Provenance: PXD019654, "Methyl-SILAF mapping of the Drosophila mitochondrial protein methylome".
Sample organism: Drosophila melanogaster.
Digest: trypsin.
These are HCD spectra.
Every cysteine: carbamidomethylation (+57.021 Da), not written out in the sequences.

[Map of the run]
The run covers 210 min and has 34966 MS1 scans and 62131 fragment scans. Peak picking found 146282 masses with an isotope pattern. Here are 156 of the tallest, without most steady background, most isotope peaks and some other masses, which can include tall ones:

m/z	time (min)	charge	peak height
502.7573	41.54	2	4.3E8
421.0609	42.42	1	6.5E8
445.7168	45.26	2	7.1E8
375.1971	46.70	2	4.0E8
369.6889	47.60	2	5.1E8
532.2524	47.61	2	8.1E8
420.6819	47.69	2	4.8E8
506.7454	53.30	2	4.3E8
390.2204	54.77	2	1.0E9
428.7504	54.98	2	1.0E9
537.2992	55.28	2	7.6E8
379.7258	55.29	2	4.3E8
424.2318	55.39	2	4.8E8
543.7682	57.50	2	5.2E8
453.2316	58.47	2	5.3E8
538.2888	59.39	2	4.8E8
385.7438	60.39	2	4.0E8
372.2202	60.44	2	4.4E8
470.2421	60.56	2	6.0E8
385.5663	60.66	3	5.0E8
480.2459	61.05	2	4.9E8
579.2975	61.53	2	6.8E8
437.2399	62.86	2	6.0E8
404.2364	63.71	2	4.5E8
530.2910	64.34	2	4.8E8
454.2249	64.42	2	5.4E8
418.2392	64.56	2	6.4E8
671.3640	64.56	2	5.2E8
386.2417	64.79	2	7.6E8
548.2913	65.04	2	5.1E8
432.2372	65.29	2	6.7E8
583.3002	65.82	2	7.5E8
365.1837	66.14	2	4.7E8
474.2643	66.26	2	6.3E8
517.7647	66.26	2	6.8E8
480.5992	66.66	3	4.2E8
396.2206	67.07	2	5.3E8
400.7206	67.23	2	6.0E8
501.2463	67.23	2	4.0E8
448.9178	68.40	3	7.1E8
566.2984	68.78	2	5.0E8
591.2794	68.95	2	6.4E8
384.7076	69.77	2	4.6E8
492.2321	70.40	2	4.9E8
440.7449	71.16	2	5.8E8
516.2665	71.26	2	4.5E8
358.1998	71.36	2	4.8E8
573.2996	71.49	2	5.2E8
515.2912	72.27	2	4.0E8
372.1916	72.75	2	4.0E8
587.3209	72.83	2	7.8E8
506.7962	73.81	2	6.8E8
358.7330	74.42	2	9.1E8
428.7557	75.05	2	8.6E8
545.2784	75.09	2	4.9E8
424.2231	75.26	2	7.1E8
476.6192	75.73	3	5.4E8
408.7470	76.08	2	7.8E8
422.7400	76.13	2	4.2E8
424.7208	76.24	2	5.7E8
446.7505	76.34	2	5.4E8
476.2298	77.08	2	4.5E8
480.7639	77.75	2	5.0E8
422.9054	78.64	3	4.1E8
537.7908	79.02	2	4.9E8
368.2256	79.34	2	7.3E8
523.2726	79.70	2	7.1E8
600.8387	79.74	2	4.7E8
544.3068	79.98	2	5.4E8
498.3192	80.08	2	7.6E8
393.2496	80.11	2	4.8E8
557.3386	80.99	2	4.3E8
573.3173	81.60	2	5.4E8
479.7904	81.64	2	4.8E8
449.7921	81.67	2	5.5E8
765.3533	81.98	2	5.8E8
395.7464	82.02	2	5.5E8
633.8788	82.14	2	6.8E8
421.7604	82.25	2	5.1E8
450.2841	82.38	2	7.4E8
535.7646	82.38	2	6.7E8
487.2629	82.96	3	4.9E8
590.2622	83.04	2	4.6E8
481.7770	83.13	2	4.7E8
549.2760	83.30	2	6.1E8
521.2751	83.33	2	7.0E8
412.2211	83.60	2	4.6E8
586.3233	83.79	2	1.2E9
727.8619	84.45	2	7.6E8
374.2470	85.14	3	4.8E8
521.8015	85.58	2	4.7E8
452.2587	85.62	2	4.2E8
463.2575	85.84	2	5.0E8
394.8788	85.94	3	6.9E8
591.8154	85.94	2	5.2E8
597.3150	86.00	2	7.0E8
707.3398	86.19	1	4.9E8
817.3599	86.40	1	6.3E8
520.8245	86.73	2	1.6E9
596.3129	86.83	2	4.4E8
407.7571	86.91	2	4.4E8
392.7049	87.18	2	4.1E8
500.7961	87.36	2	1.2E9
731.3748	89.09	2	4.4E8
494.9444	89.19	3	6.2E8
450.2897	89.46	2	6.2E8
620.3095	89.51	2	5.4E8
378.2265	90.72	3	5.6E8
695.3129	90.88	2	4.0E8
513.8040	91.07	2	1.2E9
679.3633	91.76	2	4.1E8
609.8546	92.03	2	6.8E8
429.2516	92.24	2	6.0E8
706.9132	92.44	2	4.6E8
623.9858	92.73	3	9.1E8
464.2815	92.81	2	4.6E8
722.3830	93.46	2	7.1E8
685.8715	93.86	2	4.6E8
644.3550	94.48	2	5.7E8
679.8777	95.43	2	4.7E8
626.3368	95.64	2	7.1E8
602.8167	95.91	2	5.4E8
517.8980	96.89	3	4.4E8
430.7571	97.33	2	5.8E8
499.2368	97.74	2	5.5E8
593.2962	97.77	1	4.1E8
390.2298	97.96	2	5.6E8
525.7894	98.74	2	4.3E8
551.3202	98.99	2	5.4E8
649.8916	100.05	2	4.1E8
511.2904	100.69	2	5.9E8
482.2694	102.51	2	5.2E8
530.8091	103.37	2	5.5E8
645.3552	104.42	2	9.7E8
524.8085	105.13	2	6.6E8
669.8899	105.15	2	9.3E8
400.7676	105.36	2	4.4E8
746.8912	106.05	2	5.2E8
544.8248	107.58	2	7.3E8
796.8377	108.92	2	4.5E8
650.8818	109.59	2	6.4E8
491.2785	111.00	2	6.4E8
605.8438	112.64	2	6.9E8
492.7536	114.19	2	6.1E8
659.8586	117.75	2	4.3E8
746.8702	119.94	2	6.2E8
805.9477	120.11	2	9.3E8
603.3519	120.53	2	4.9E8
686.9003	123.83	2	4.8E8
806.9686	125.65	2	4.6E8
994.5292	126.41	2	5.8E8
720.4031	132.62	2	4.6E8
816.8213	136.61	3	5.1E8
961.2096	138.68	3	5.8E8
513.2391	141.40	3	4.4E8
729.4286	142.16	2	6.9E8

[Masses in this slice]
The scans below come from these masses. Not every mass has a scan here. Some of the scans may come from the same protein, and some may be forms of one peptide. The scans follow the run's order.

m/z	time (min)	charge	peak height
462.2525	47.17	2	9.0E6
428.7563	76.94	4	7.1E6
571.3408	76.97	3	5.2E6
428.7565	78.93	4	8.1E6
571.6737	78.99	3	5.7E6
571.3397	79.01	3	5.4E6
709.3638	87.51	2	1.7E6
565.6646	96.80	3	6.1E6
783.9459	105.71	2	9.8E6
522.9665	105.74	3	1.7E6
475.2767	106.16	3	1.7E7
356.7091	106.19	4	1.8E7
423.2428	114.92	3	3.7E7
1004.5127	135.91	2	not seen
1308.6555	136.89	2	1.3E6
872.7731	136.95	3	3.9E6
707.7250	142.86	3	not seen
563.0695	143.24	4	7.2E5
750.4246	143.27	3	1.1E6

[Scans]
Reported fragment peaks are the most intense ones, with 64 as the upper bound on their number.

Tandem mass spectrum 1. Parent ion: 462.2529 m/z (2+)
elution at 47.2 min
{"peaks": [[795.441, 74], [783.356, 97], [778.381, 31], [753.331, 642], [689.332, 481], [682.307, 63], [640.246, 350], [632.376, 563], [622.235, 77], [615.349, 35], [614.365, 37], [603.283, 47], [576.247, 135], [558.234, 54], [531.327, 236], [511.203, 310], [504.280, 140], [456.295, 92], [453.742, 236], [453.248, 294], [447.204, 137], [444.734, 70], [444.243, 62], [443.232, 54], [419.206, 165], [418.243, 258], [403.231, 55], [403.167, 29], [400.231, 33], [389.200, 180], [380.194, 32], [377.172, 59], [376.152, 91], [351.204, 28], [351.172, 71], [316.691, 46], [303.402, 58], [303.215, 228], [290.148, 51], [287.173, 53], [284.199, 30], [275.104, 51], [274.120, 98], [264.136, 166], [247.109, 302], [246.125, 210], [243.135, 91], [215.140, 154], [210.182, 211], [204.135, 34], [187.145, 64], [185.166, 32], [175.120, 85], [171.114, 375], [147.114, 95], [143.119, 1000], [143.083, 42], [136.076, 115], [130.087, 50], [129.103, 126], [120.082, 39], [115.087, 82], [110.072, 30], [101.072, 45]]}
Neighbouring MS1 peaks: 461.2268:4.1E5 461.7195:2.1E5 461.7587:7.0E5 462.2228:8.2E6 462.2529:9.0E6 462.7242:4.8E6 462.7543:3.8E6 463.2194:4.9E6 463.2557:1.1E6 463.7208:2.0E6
Matched peaks:
- 147.114: y1
- 303.215: y2
- 418.243: y3
- 531.327: y4
- 632.376: y5
- 316.691: y5^2
- 795.441: y6
- 389.200: b6^2
- 129.103: y1-H2O
- 130.087: y1-NH3
- 400.231: y3-H2O
- 614.365: y5-H2O
- 615.349: y5-NH3
- 274.120: b2-H2O
- 275.104: b2-NH3
- 376.152: b3-NH3
- 603.283: b5-H2O
- 380.194: b6-H2O^2
- 101.072: a1
- 264.136: a2
- 453.248: p-H2O^2
- 453.742: p-NH3^2
- 136.076: imm Y
ID: QYTLDRK
Confidence: 99%
Other candidates: none found
Looks chimeric with: AVLECM(ox)GK/2 at m/z 462.22, with b2 171.114, y2 204.135, b3 284.199, y3 351.172, y4 511.203, y5 640.246, y6 753.331

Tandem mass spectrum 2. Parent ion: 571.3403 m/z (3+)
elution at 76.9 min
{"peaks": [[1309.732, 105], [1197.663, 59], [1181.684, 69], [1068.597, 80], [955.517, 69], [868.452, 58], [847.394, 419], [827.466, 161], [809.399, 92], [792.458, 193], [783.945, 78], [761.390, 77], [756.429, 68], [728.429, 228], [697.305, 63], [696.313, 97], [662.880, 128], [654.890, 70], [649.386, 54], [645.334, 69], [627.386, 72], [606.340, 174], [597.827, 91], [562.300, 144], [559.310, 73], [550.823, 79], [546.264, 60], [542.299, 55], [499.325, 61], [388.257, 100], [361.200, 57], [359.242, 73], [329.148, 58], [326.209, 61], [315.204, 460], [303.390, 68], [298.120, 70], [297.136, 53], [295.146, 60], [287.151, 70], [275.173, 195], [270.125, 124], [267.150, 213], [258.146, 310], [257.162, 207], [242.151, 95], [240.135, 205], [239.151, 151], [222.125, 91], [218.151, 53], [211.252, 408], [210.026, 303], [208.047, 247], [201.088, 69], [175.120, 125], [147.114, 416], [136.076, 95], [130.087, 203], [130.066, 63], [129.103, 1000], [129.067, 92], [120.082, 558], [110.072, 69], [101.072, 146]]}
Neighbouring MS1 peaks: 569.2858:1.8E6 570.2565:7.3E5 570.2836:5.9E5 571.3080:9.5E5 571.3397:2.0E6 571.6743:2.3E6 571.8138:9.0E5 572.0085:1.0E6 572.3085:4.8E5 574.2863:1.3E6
Matched peaks:
- 147.114: y1
- 275.173: y2
- 388.257: y3
- 315.204: y5^2
- 654.890: y12^2
- 728.429: y13^2
- 792.458: y14^2
- 257.162: b2
- 606.340: b11^2
- 662.880: b12^2
- 129.103: y1-H2O
- 130.087: y1-NH3
- 258.146: y2-NH3
- 783.945: y14-NH3^2
- 239.151: b2-H2O
- 240.135: b2-NH3
- 222.125: b4-H2O^2
- 597.827: b11-NH3^2
- 242.151: internal QL
- 361.200: internal FGR
- 101.072: imm Q
- 120.082: imm F
ID: KQFGRPLAANQLIQK
Confidence: 99%
Other candidates: none found
Looks chimeric with: QWAEQALPAK/2 at m/z 571.31, with y2 218.151, y5 499.325, y6 627.386, y7 756.429, y8 827.466

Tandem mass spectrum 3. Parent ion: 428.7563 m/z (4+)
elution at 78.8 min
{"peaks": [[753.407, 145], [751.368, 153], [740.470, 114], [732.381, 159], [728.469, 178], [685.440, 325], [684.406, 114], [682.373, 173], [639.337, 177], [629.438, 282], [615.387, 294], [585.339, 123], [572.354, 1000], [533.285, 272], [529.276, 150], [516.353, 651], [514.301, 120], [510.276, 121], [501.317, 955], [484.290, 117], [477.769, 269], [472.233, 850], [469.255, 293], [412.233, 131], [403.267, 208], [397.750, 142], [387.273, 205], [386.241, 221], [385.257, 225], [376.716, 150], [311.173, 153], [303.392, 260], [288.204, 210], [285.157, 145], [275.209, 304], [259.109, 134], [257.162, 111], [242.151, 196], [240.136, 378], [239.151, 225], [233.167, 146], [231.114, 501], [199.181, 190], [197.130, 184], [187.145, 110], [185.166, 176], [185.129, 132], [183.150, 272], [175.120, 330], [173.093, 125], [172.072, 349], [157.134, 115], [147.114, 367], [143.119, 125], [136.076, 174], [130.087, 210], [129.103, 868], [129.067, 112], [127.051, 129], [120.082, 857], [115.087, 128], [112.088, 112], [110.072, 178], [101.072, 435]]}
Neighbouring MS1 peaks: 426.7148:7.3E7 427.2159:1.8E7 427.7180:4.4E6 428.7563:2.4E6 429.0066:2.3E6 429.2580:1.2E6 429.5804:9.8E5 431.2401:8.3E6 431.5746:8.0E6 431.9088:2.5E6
Matched peaks:
- 147.114: y1
- 275.209: y2
- 403.267: y3
- 516.353: y4
- 629.438: y5
- 129.103: y1-H2O
- 130.087: y1-NH3
- 385.257: y3-H2O
- 386.241: y3-NH3
- 740.470: y6-NH3
- 259.109: b2-NH3
- 472.233: b4-NH3
- 682.373: b6-NH3
- 753.407: b7-NH3
- 376.716: b7-H2O^2
- 412.233: b8-H2O^2
- 469.255: b9-H2O^2
- 533.285: b10-H2O^2
- 101.072: a1
- 112.088: imm R-NH3
- 120.082: imm F
ID: QFGRPLAANQLIQKK
Confidence: 90%
Other candidates: none found

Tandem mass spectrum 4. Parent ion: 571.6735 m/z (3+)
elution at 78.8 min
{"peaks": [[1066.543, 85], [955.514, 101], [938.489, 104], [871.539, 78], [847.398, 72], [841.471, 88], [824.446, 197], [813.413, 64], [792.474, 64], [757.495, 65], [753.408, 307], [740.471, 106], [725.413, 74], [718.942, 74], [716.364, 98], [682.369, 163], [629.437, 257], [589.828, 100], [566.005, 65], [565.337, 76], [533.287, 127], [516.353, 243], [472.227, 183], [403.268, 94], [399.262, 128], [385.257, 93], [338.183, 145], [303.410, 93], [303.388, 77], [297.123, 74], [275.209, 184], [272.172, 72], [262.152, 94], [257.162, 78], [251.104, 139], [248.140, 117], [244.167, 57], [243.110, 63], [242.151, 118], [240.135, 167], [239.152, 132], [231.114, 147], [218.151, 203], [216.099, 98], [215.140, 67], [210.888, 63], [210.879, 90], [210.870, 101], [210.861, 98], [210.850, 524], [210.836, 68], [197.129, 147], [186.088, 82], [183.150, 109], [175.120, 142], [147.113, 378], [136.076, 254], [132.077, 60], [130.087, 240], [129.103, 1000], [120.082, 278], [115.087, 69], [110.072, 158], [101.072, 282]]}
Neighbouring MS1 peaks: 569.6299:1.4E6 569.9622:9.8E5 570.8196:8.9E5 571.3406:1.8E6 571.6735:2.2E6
Matched peaks:
- 147.113: y1
- 275.209: y2
- 403.268: y3
- 516.353: y4
- 629.437: y5
- 757.495: y6
- 871.539: y7
- 718.942: y13^2
- 792.474: y14^2
- 841.471: b8
- 955.514: b9
- 129.103: y1-H2O
- 130.087: y1-NH3
- 385.257: y3-H2O
- 740.471: y6-NH3
- 472.227: b4-NH3
- 682.369: b6-NH3
- 753.408: b7-NH3
- 824.446: b8-NH3
- 938.489: b9-NH3
- 1066.543: b10-NH3
- 533.287: b10-H2O^2
- 589.828: b11-H2O^2
- 101.072: a1
- 248.140: a2
- 565.337: p-H2O^3
- 186.088: internal AN
- 242.151: internal QL
- 243.110: internal NQ
- 257.162: internal QK
- 120.082: imm F
ID: QFGRPLAANQLIQKK with an M+1 precursor
Confidence: 99%
Other candidates: none found

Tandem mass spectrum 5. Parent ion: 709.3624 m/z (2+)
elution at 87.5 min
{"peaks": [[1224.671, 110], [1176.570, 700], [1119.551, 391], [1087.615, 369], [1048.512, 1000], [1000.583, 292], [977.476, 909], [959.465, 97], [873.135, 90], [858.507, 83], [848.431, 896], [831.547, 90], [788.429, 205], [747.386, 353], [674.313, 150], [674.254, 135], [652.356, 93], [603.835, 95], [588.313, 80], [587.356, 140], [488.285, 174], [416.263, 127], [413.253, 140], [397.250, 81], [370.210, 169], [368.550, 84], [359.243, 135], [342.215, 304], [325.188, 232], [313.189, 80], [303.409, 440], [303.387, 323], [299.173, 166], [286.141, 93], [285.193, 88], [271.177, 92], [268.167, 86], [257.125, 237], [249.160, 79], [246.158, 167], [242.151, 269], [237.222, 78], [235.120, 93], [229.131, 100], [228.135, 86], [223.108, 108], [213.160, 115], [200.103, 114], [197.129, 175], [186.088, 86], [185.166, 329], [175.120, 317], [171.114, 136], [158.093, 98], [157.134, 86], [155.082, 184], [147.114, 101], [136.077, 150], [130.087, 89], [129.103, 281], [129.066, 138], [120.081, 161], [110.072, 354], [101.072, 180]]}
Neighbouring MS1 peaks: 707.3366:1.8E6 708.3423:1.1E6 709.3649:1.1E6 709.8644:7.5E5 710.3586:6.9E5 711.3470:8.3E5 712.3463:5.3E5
Matched peaks:
- 175.120: y1
- 246.158: y2
- 359.243: y3
- 488.285: y4
- 587.356: y5
- 747.386: y6
- 848.431: y7
- 977.476: y8
- 1048.512: y9
- 1119.551: y10
- 1176.570: y11
- 129.066: b2
- 242.151: b3
- 299.173: b4
- 370.210: b5
- 158.093: y1-NH3
- 229.131: y2-NH3
- 342.215: y3-NH3
- 959.465: y8-H2O
- 101.072: a2
- 271.177: a4
- 171.114: internal LG
- 200.103: internal GAA
- 313.189: internal ALGA
ID: GALGAAETCVEIAR
Confidence: 99%
Other candidates: none found

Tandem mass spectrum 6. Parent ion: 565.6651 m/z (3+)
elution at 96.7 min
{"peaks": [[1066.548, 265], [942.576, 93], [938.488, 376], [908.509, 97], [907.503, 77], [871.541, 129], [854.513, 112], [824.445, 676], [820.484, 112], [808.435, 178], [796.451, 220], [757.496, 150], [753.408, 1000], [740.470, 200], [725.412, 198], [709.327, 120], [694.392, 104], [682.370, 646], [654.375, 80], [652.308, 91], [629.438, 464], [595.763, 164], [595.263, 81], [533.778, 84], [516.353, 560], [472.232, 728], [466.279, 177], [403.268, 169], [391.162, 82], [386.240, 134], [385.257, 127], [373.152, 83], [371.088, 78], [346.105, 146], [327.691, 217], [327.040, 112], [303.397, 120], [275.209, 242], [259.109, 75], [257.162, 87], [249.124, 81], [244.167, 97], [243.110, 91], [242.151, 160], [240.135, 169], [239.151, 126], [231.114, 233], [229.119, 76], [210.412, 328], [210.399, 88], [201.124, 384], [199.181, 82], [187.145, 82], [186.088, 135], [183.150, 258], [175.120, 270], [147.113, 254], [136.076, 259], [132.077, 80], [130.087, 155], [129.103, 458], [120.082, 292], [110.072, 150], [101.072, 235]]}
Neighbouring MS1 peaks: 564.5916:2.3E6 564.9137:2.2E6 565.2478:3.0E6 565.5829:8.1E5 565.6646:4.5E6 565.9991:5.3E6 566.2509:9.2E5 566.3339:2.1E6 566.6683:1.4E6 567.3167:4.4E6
Compared with scan 3, the neutral mass is about 17.02 Da lighter. The peaks in common include that scan's y1, y2, y3, y4 and y5.
Matched peaks:
- 147.113: y1
- 275.209: y2
- 403.268: y3
- 516.353: y4
- 629.438: y5
- 757.496: y6
- 871.541: y7
- 942.576: y8
- 259.109: b2
- 472.232: b4
- 682.370: b6
- 753.408: b7
- 824.445: b8
- 938.488: b9
- 1066.548: b10
- 533.778: b10^2
- 129.103: y1-H2O
- 130.087: y1-NH3
- 385.257: y3-H2O
- 386.240: y3-NH3
- 740.470: y6-NH3
- 854.513: y7-NH3
- 231.114: a2
- 654.375: a6
- 725.412: a7
- 796.451: a8
- 186.088: internal AN
- 242.151: internal QL
- 243.110: internal NQ
- 257.162: internal QK
- 101.072: imm Q
- 120.082: imm F
ID: (pyro)-QFGRPLAANQLIQKK
Confidence: 99%
Other candidates: none found

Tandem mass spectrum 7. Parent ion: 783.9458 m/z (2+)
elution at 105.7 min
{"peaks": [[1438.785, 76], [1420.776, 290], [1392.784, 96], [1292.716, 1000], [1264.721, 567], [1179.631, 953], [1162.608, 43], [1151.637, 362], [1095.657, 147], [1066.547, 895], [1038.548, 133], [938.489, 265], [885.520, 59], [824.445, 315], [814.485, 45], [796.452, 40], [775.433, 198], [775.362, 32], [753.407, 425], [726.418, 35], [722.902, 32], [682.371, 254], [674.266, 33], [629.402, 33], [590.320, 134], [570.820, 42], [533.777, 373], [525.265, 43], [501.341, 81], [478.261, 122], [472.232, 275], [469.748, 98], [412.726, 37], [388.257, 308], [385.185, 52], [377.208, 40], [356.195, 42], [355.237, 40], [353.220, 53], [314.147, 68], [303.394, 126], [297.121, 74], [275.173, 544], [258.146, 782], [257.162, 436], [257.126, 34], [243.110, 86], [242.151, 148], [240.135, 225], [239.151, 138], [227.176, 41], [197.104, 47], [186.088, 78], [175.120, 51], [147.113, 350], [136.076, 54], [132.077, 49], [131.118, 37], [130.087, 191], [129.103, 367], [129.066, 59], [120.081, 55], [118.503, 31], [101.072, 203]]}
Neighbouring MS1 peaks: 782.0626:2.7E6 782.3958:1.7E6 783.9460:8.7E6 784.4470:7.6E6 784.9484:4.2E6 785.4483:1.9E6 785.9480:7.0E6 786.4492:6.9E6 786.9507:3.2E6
Against scan 6, this peptide measures about 128.10 Da lighter. The peaks in common include scan 6's b4, b6, b7, b8, b9, b10, b10^2 and y1. Shifted by that mass: scan 6's y3 to 275.173 (y2 here), y4 to 388.257 (y3 here), y5 to 501.341 (y4 here), y6 to 629.402 (y5 here), y8 to 814.485 (y7 here).
Matched peaks:
- 147.113: y1
- 275.173: y2
- 388.257: y3
- 501.341: y4
- 629.402: y5
- 814.485: y7
- 885.520: y8
- 1095.657: y10
- 472.232: b4
- 682.371: b6
- 753.407: b7
- 377.208: b7^2
- 824.445: b8
- 412.726: b8^2
- 938.489: b9
- 469.748: b9^2
- 1066.547: b10
- 533.777: b10^2
- 1179.631: b11
- 590.320: b11^2
- 1292.716: b12
- 1420.776: b13
- 129.103: y1-H2O
- 130.087: y1-NH3
- 257.162: y2-H2O
- 258.146: y2-NH3
- 726.418: y6-NH3
- 525.265: b10-NH3^2
- 1162.608: b11-NH3
- 796.452: a8
- 1038.548: a10
- 1151.637: a11
- 1264.721: a12
- 1392.784: a13
- 775.433: p-NH3^2
- 186.088: internal AN
- 227.176: internal LI
- 242.151: internal QL
- 243.110: internal NQ
- 257.126: internal AAN
- 314.147: internal ANQ
- 353.220: internal PLAA
- 355.237: internal QLI
- 356.195: internal NQL
- 385.185: internal AANQ
- 101.072: imm Q
- 120.081: imm F
ID: (pyro)-QFGRPLAANQLIQK
Confidence: 99%
Other candidates: none found

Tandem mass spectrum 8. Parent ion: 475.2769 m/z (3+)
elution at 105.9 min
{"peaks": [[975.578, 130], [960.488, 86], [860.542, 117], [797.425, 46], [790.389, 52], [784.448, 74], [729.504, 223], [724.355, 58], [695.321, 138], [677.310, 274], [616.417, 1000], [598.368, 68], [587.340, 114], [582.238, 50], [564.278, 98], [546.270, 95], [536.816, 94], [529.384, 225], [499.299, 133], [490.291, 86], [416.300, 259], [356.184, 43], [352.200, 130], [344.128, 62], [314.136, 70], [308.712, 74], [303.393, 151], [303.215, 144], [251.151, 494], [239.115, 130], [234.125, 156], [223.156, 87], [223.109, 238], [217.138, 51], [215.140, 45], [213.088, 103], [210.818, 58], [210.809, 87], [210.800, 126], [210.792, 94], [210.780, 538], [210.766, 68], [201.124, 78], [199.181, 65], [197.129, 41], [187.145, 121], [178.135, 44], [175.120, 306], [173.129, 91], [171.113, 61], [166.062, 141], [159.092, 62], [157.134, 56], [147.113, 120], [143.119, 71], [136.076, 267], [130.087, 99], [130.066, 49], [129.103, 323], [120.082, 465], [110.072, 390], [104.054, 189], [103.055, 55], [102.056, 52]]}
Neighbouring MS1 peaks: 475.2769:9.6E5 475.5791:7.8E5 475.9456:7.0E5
Matched peaks:
- 175.120: y1
- 303.215: y2
- 416.300: y3
- 529.384: y4
- 616.417: y5
- 308.712: y5^2
- 729.504: y6
- 860.542: y7
- 975.578: y8
- 536.816: y9^2
- 587.340: y10^2
- 251.151: b2
- 352.200: b3
- 564.278: b5
- 695.321: b6
- 546.270: b5-H2O
- 677.310: b6-H2O
- 790.389: b7-H2O
- 223.156: a2
- 173.129: internal IS-CO
- 201.124: internal IS
- 213.088: internal PD
- 239.115: internal HT
- 314.136: internal TPD
- 344.128: internal PDM
- 104.054: imm M
- 110.072: imm H
ID: LHTPDMISLLKR
Confidence: 99%
Other candidates: none found

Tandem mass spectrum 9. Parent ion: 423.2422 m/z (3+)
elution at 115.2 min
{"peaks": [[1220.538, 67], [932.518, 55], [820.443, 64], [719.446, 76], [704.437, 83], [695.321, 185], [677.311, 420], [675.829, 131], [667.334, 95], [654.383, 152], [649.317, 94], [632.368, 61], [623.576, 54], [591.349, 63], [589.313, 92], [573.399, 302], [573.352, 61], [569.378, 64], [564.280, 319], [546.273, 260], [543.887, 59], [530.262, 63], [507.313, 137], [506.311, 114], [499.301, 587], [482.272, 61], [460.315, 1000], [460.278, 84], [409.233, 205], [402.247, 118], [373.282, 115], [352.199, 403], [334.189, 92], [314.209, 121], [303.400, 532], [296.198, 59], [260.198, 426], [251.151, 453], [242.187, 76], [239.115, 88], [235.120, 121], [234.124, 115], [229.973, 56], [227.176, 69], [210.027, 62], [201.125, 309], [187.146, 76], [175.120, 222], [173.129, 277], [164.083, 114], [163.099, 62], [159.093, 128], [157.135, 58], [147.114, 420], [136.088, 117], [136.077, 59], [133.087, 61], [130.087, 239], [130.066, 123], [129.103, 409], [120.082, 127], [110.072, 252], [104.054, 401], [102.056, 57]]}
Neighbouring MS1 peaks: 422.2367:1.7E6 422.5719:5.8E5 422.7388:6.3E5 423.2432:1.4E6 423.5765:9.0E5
Compared with scan 8, the neutral mass is about 156.10 Da lighter. Shared peaks include that scan's b2, b3, b5 and b6. Moved by the same mass: scan 8's y2 to 147.114 (y1 here), y3 to 260.198 (y2 here), y4 to 373.282 (y3 here), y5 to 460.315 (y4 here), y6 to 573.399 (y5 here).
Matched peaks:
- 147.114: y1
- 260.198: y2
- 373.282: y3
- 187.146: y3^2
- 460.315: y4
- 573.399: y5
- 704.437: y6
- 251.151: b2
- 352.199: b3
- 564.280: b5
- 695.321: b6
- 129.103: y1-H2O
- 130.087: y1-NH3
- 242.187: y2-H2O
- 334.189: b3-H2O
- 546.273: b5-H2O
- 677.311: b6-H2O
- 173.129: internal IS-CO
- 201.125: internal IS
- 227.176: internal LL
- 239.115: internal HT
- 296.198: internal ISL-H2O
- 314.209: internal ISL
- 104.054: imm M
- 110.072: imm H
ID: LHTPDMISLLK
Confidence: 99%
Other candidates: none found

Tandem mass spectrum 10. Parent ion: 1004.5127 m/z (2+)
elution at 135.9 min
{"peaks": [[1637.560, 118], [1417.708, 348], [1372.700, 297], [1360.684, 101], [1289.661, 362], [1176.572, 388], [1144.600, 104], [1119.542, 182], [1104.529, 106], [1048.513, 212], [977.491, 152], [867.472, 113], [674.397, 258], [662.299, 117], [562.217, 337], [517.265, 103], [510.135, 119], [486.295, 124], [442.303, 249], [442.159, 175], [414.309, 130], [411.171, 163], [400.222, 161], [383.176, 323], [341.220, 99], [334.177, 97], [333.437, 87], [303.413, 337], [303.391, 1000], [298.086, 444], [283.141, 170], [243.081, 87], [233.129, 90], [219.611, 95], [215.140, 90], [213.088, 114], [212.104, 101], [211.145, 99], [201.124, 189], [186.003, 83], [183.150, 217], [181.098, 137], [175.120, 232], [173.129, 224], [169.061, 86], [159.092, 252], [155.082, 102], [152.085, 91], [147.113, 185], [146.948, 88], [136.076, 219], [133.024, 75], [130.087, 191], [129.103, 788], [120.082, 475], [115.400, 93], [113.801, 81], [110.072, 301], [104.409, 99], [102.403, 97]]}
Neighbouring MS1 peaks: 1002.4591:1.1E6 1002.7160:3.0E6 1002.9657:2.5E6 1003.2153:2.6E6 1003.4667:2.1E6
Relative to scan 5, the neutral mass is about 590.30 Da heavier. The peaks in common include scan 5's y1, y8, y9, y10 and y11.
Matched peaks:
- 175.120: y1
- 977.491: y8
- 1048.513: y9
- 1119.542: y10
- 1176.572: y11
- 1289.661: y12
- 1360.684: y13
- 1417.708: y14
- 334.177: b3
- 136.076: imm Y
- 159.092: imm W
ID: YGIAWGALGAAETCVEIAR
Confidence: 90%
Other candidates: none found

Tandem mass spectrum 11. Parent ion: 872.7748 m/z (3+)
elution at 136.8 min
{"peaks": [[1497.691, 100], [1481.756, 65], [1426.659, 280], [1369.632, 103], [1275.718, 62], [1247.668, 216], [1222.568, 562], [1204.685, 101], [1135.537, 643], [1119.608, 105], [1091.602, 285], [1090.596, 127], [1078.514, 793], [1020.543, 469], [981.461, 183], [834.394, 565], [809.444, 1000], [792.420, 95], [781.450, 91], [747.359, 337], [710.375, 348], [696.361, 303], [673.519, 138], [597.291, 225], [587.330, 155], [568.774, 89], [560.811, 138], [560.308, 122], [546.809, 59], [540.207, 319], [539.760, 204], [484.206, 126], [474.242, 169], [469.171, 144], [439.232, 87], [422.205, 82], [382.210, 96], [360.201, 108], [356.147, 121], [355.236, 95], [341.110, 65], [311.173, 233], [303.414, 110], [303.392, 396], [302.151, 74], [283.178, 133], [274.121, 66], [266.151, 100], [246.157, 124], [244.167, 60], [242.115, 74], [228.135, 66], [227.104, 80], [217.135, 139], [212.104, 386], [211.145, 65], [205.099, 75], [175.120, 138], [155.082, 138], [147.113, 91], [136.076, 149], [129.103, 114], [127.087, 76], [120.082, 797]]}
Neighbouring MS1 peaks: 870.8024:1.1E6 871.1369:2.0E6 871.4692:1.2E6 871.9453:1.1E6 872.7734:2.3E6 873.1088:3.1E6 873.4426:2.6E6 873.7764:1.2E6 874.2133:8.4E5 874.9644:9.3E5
Matched peaks:
- 175.120: y1
- 246.157: y2
- 360.201: y3
- 474.242: y4
- 587.330: y5
- 747.359: y6
- 834.394: y7
- 981.461: y8
- 1078.514: y9
- 539.760: y9^2
- 1135.537: y10
- 1222.568: y11
- 1369.632: y12
- 1426.659: y13
- 1497.691: y14
- 696.361: b6
- 809.444: b7
- 1020.543: b9
- 1119.608: b10
- 1247.668: b12
- 792.420: b7-NH3
- 781.450: a7
- 127.087: internal GP-CO
- 155.082: internal GP
- 205.099: internal GF
- 211.145: internal LP
- 212.104: internal PN
- 227.104: internal PE
- 228.135: internal LN
- 242.115: internal SGP
- 274.121: internal CL
- 302.151: internal GPF
- 311.173: internal PNV
- 355.236: internal QLL
- 356.147: internal PEE
- 382.210: internal PNVA
- 439.232: internal PNVAG
- 484.206: internal PEEQ
- 597.291: internal PEEQL
- 710.375: internal PEEQLL
- 120.082: imm F
ID: VPEEQLLPNVAGFSGPFSCLNNAR
Confidence: 99%
Other candidates: none found

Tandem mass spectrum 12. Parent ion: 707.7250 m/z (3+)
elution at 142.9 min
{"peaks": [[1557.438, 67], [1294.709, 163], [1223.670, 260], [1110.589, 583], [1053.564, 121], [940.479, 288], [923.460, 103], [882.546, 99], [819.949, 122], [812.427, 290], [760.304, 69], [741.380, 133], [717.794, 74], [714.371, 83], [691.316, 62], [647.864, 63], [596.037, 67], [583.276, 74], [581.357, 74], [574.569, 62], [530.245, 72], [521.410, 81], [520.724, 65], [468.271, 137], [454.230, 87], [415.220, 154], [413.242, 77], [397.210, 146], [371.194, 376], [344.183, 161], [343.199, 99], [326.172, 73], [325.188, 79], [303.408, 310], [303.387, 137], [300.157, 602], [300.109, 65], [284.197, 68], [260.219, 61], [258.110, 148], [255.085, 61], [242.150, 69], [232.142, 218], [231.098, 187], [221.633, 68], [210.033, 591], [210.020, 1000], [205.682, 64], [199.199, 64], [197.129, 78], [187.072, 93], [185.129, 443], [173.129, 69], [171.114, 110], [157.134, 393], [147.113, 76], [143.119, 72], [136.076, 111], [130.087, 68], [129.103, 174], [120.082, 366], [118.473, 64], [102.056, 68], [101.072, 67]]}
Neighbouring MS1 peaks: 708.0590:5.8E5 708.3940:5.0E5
Matched peaks:
- 232.142: y2
- 468.271: y4
- 581.357: y5
- 741.380: y6
- 812.427: y7
- 940.479: y8
- 1053.564: y9
- 1110.589: y10
- 1223.670: y11
- 1294.709: y12
- 647.864: y12^2
- 185.129: b2
- 300.157: b3
- 371.194: b4
- 714.371: b7
- 923.460: y8-NH3
- 157.134: a2
- 343.199: a4
- 143.119: internal LG-CO
- 171.114: internal LG
- 187.072: internal AD
- 231.098: internal TE
- 242.150: internal LQ
- 258.110: internal ADA
- 284.197: internal LGL
- 326.172: internal ITE-H2O
- 344.183: internal ITE
- 415.220: internal AITE
- 101.072: imm Q
- 102.056: imm E
ID: LADAITEIALGLQACLHVGR
Confidence: 99%
Other candidates: none found

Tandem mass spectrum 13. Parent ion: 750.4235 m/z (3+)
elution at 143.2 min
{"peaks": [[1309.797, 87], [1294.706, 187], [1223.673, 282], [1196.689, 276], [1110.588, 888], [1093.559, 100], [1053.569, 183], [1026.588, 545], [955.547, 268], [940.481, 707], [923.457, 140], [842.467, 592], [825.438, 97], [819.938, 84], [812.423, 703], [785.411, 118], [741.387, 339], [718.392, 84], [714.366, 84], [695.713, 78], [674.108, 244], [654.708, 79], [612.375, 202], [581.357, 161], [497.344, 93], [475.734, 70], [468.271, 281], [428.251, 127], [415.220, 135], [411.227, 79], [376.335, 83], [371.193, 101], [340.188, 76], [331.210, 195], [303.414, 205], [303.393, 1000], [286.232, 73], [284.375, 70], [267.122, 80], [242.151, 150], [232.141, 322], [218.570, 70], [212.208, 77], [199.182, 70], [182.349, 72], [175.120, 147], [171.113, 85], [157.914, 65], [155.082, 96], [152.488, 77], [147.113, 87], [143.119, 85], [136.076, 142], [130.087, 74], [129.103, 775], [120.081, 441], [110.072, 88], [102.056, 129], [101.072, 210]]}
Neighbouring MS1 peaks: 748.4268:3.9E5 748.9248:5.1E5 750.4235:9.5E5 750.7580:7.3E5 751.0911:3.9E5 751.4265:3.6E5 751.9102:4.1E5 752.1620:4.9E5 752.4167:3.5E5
Against scan 12, this peptide measures about 128.10 Da heavier. Recurring here: scan 12's y5, y6, y7, y8, y9, y10, y11 and y12. Moved by the same mass: scan 12's b3 to 428.251 (b4 here), b7 to 842.467 (b8 here).
Matched peaks:
- 175.120: y1
- 232.141: y2
- 331.210: y3
- 468.271: y4
- 581.357: y5
- 741.387: y6
- 371.193: y6^2
- 812.423: y7
- 940.481: y8
- 1053.569: y9
- 1110.588: y10
- 1223.673: y11
- 1294.706: y12
- 428.251: b4
- 612.375: b6
- 842.467: b8
- 955.547: b9
- 1026.588: b10
- 1196.689: b12
- 923.457: y8-NH3
- 1093.559: y10-NH3
- 411.227: b4-NH3
- 825.438: b8-NH3
- 143.119: internal LG-CO
- 171.113: internal LG
- 242.151: internal LQ
- 415.220: internal AITE
- 101.072: imm Q
- 102.056: imm E
- 110.072: imm H
ID: KLADAITEIALGLQACLHVGR
Confidence: 99%
Other candidates: none found

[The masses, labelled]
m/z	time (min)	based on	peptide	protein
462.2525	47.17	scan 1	QYTLDRK	glutaryl-CoA dehydrogenase (ETF) (Q9VMC6)
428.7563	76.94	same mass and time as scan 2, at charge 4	KQFGRPLAANQLIQK	glutaryl-CoA dehydrogenase (ETF) (Q9VMC6)
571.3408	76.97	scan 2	KQFGRPLAANQLIQK	glutaryl-CoA dehydrogenase (ETF) (Q9VMC6)
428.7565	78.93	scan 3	QFGRPLAANQLIQKK	glutaryl-CoA dehydrogenase (ETF) (Q9VMC6)
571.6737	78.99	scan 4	QFGRPLAANQLIQKK with an M+1 precursor	glutaryl-CoA dehydrogenase (ETF) (Q9VMC6)
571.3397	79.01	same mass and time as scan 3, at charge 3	QFGRPLAANQLIQKK	glutaryl-CoA dehydrogenase (ETF) (Q9VMC6)
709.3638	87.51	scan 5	GALGAAETCVEIAR	glutaryl-CoA dehydrogenase (ETF) (Q9VMC6)
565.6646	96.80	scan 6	(pyro)-QFGRPLAANQLIQKK	glutaryl-CoA dehydrogenase (ETF) (Q9VMC6)
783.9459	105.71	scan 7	(pyro)-QFGRPLAANQLIQK	glutaryl-CoA dehydrogenase (ETF) (Q9VMC6)
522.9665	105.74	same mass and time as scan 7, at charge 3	(pyro)-QFGRPLAANQLIQK	glutaryl-CoA dehydrogenase (ETF) (Q9VMC6)
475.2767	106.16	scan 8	LHTPDMISLLKR	glutaryl-CoA dehydrogenase (ETF) (Q9VMC6)
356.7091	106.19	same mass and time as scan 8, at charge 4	LHTPDMISLLKR	glutaryl-CoA dehydrogenase (ETF) (Q9VMC6)
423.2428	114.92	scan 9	LHTPDMISLLK	glutaryl-CoA dehydrogenase (ETF) (Q9VMC6)
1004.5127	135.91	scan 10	YGIAWGALGAAETCVEIAR	glutaryl-CoA dehydrogenase (ETF) (Q9VMC6)
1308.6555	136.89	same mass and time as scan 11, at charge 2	VPEEQLLPNVAGFSGPFSCLNNAR	glutaryl-CoA dehydrogenase (ETF) (Q9VMC6)
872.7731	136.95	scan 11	VPEEQLLPNVAGFSGPFSCLNNAR	glutaryl-CoA dehydrogenase (ETF) (Q9VMC6)
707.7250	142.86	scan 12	LADAITEIALGLQACLHVGR	glutaryl-CoA dehydrogenase (ETF) (Q9VMC6)
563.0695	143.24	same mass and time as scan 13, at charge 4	KLADAITEIALGLQACLHVGR	glutaryl-CoA dehydrogenase (ETF) (Q9VMC6)
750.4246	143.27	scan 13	KLADAITEIALGLQACLHVGR	glutaryl-CoA dehydrogenase (ETF) (Q9VMC6)

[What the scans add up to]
- Scans 1, 2, 3, 4, 5, 6, 7, 8, 9, 10, 11, 12 and 13: 11 peptides of glutaryl-CoA dehydrogenase (ETF) (152078_at, Q9VMC6). These scans cover residues 254-338 and 344-355 of its 419 residues.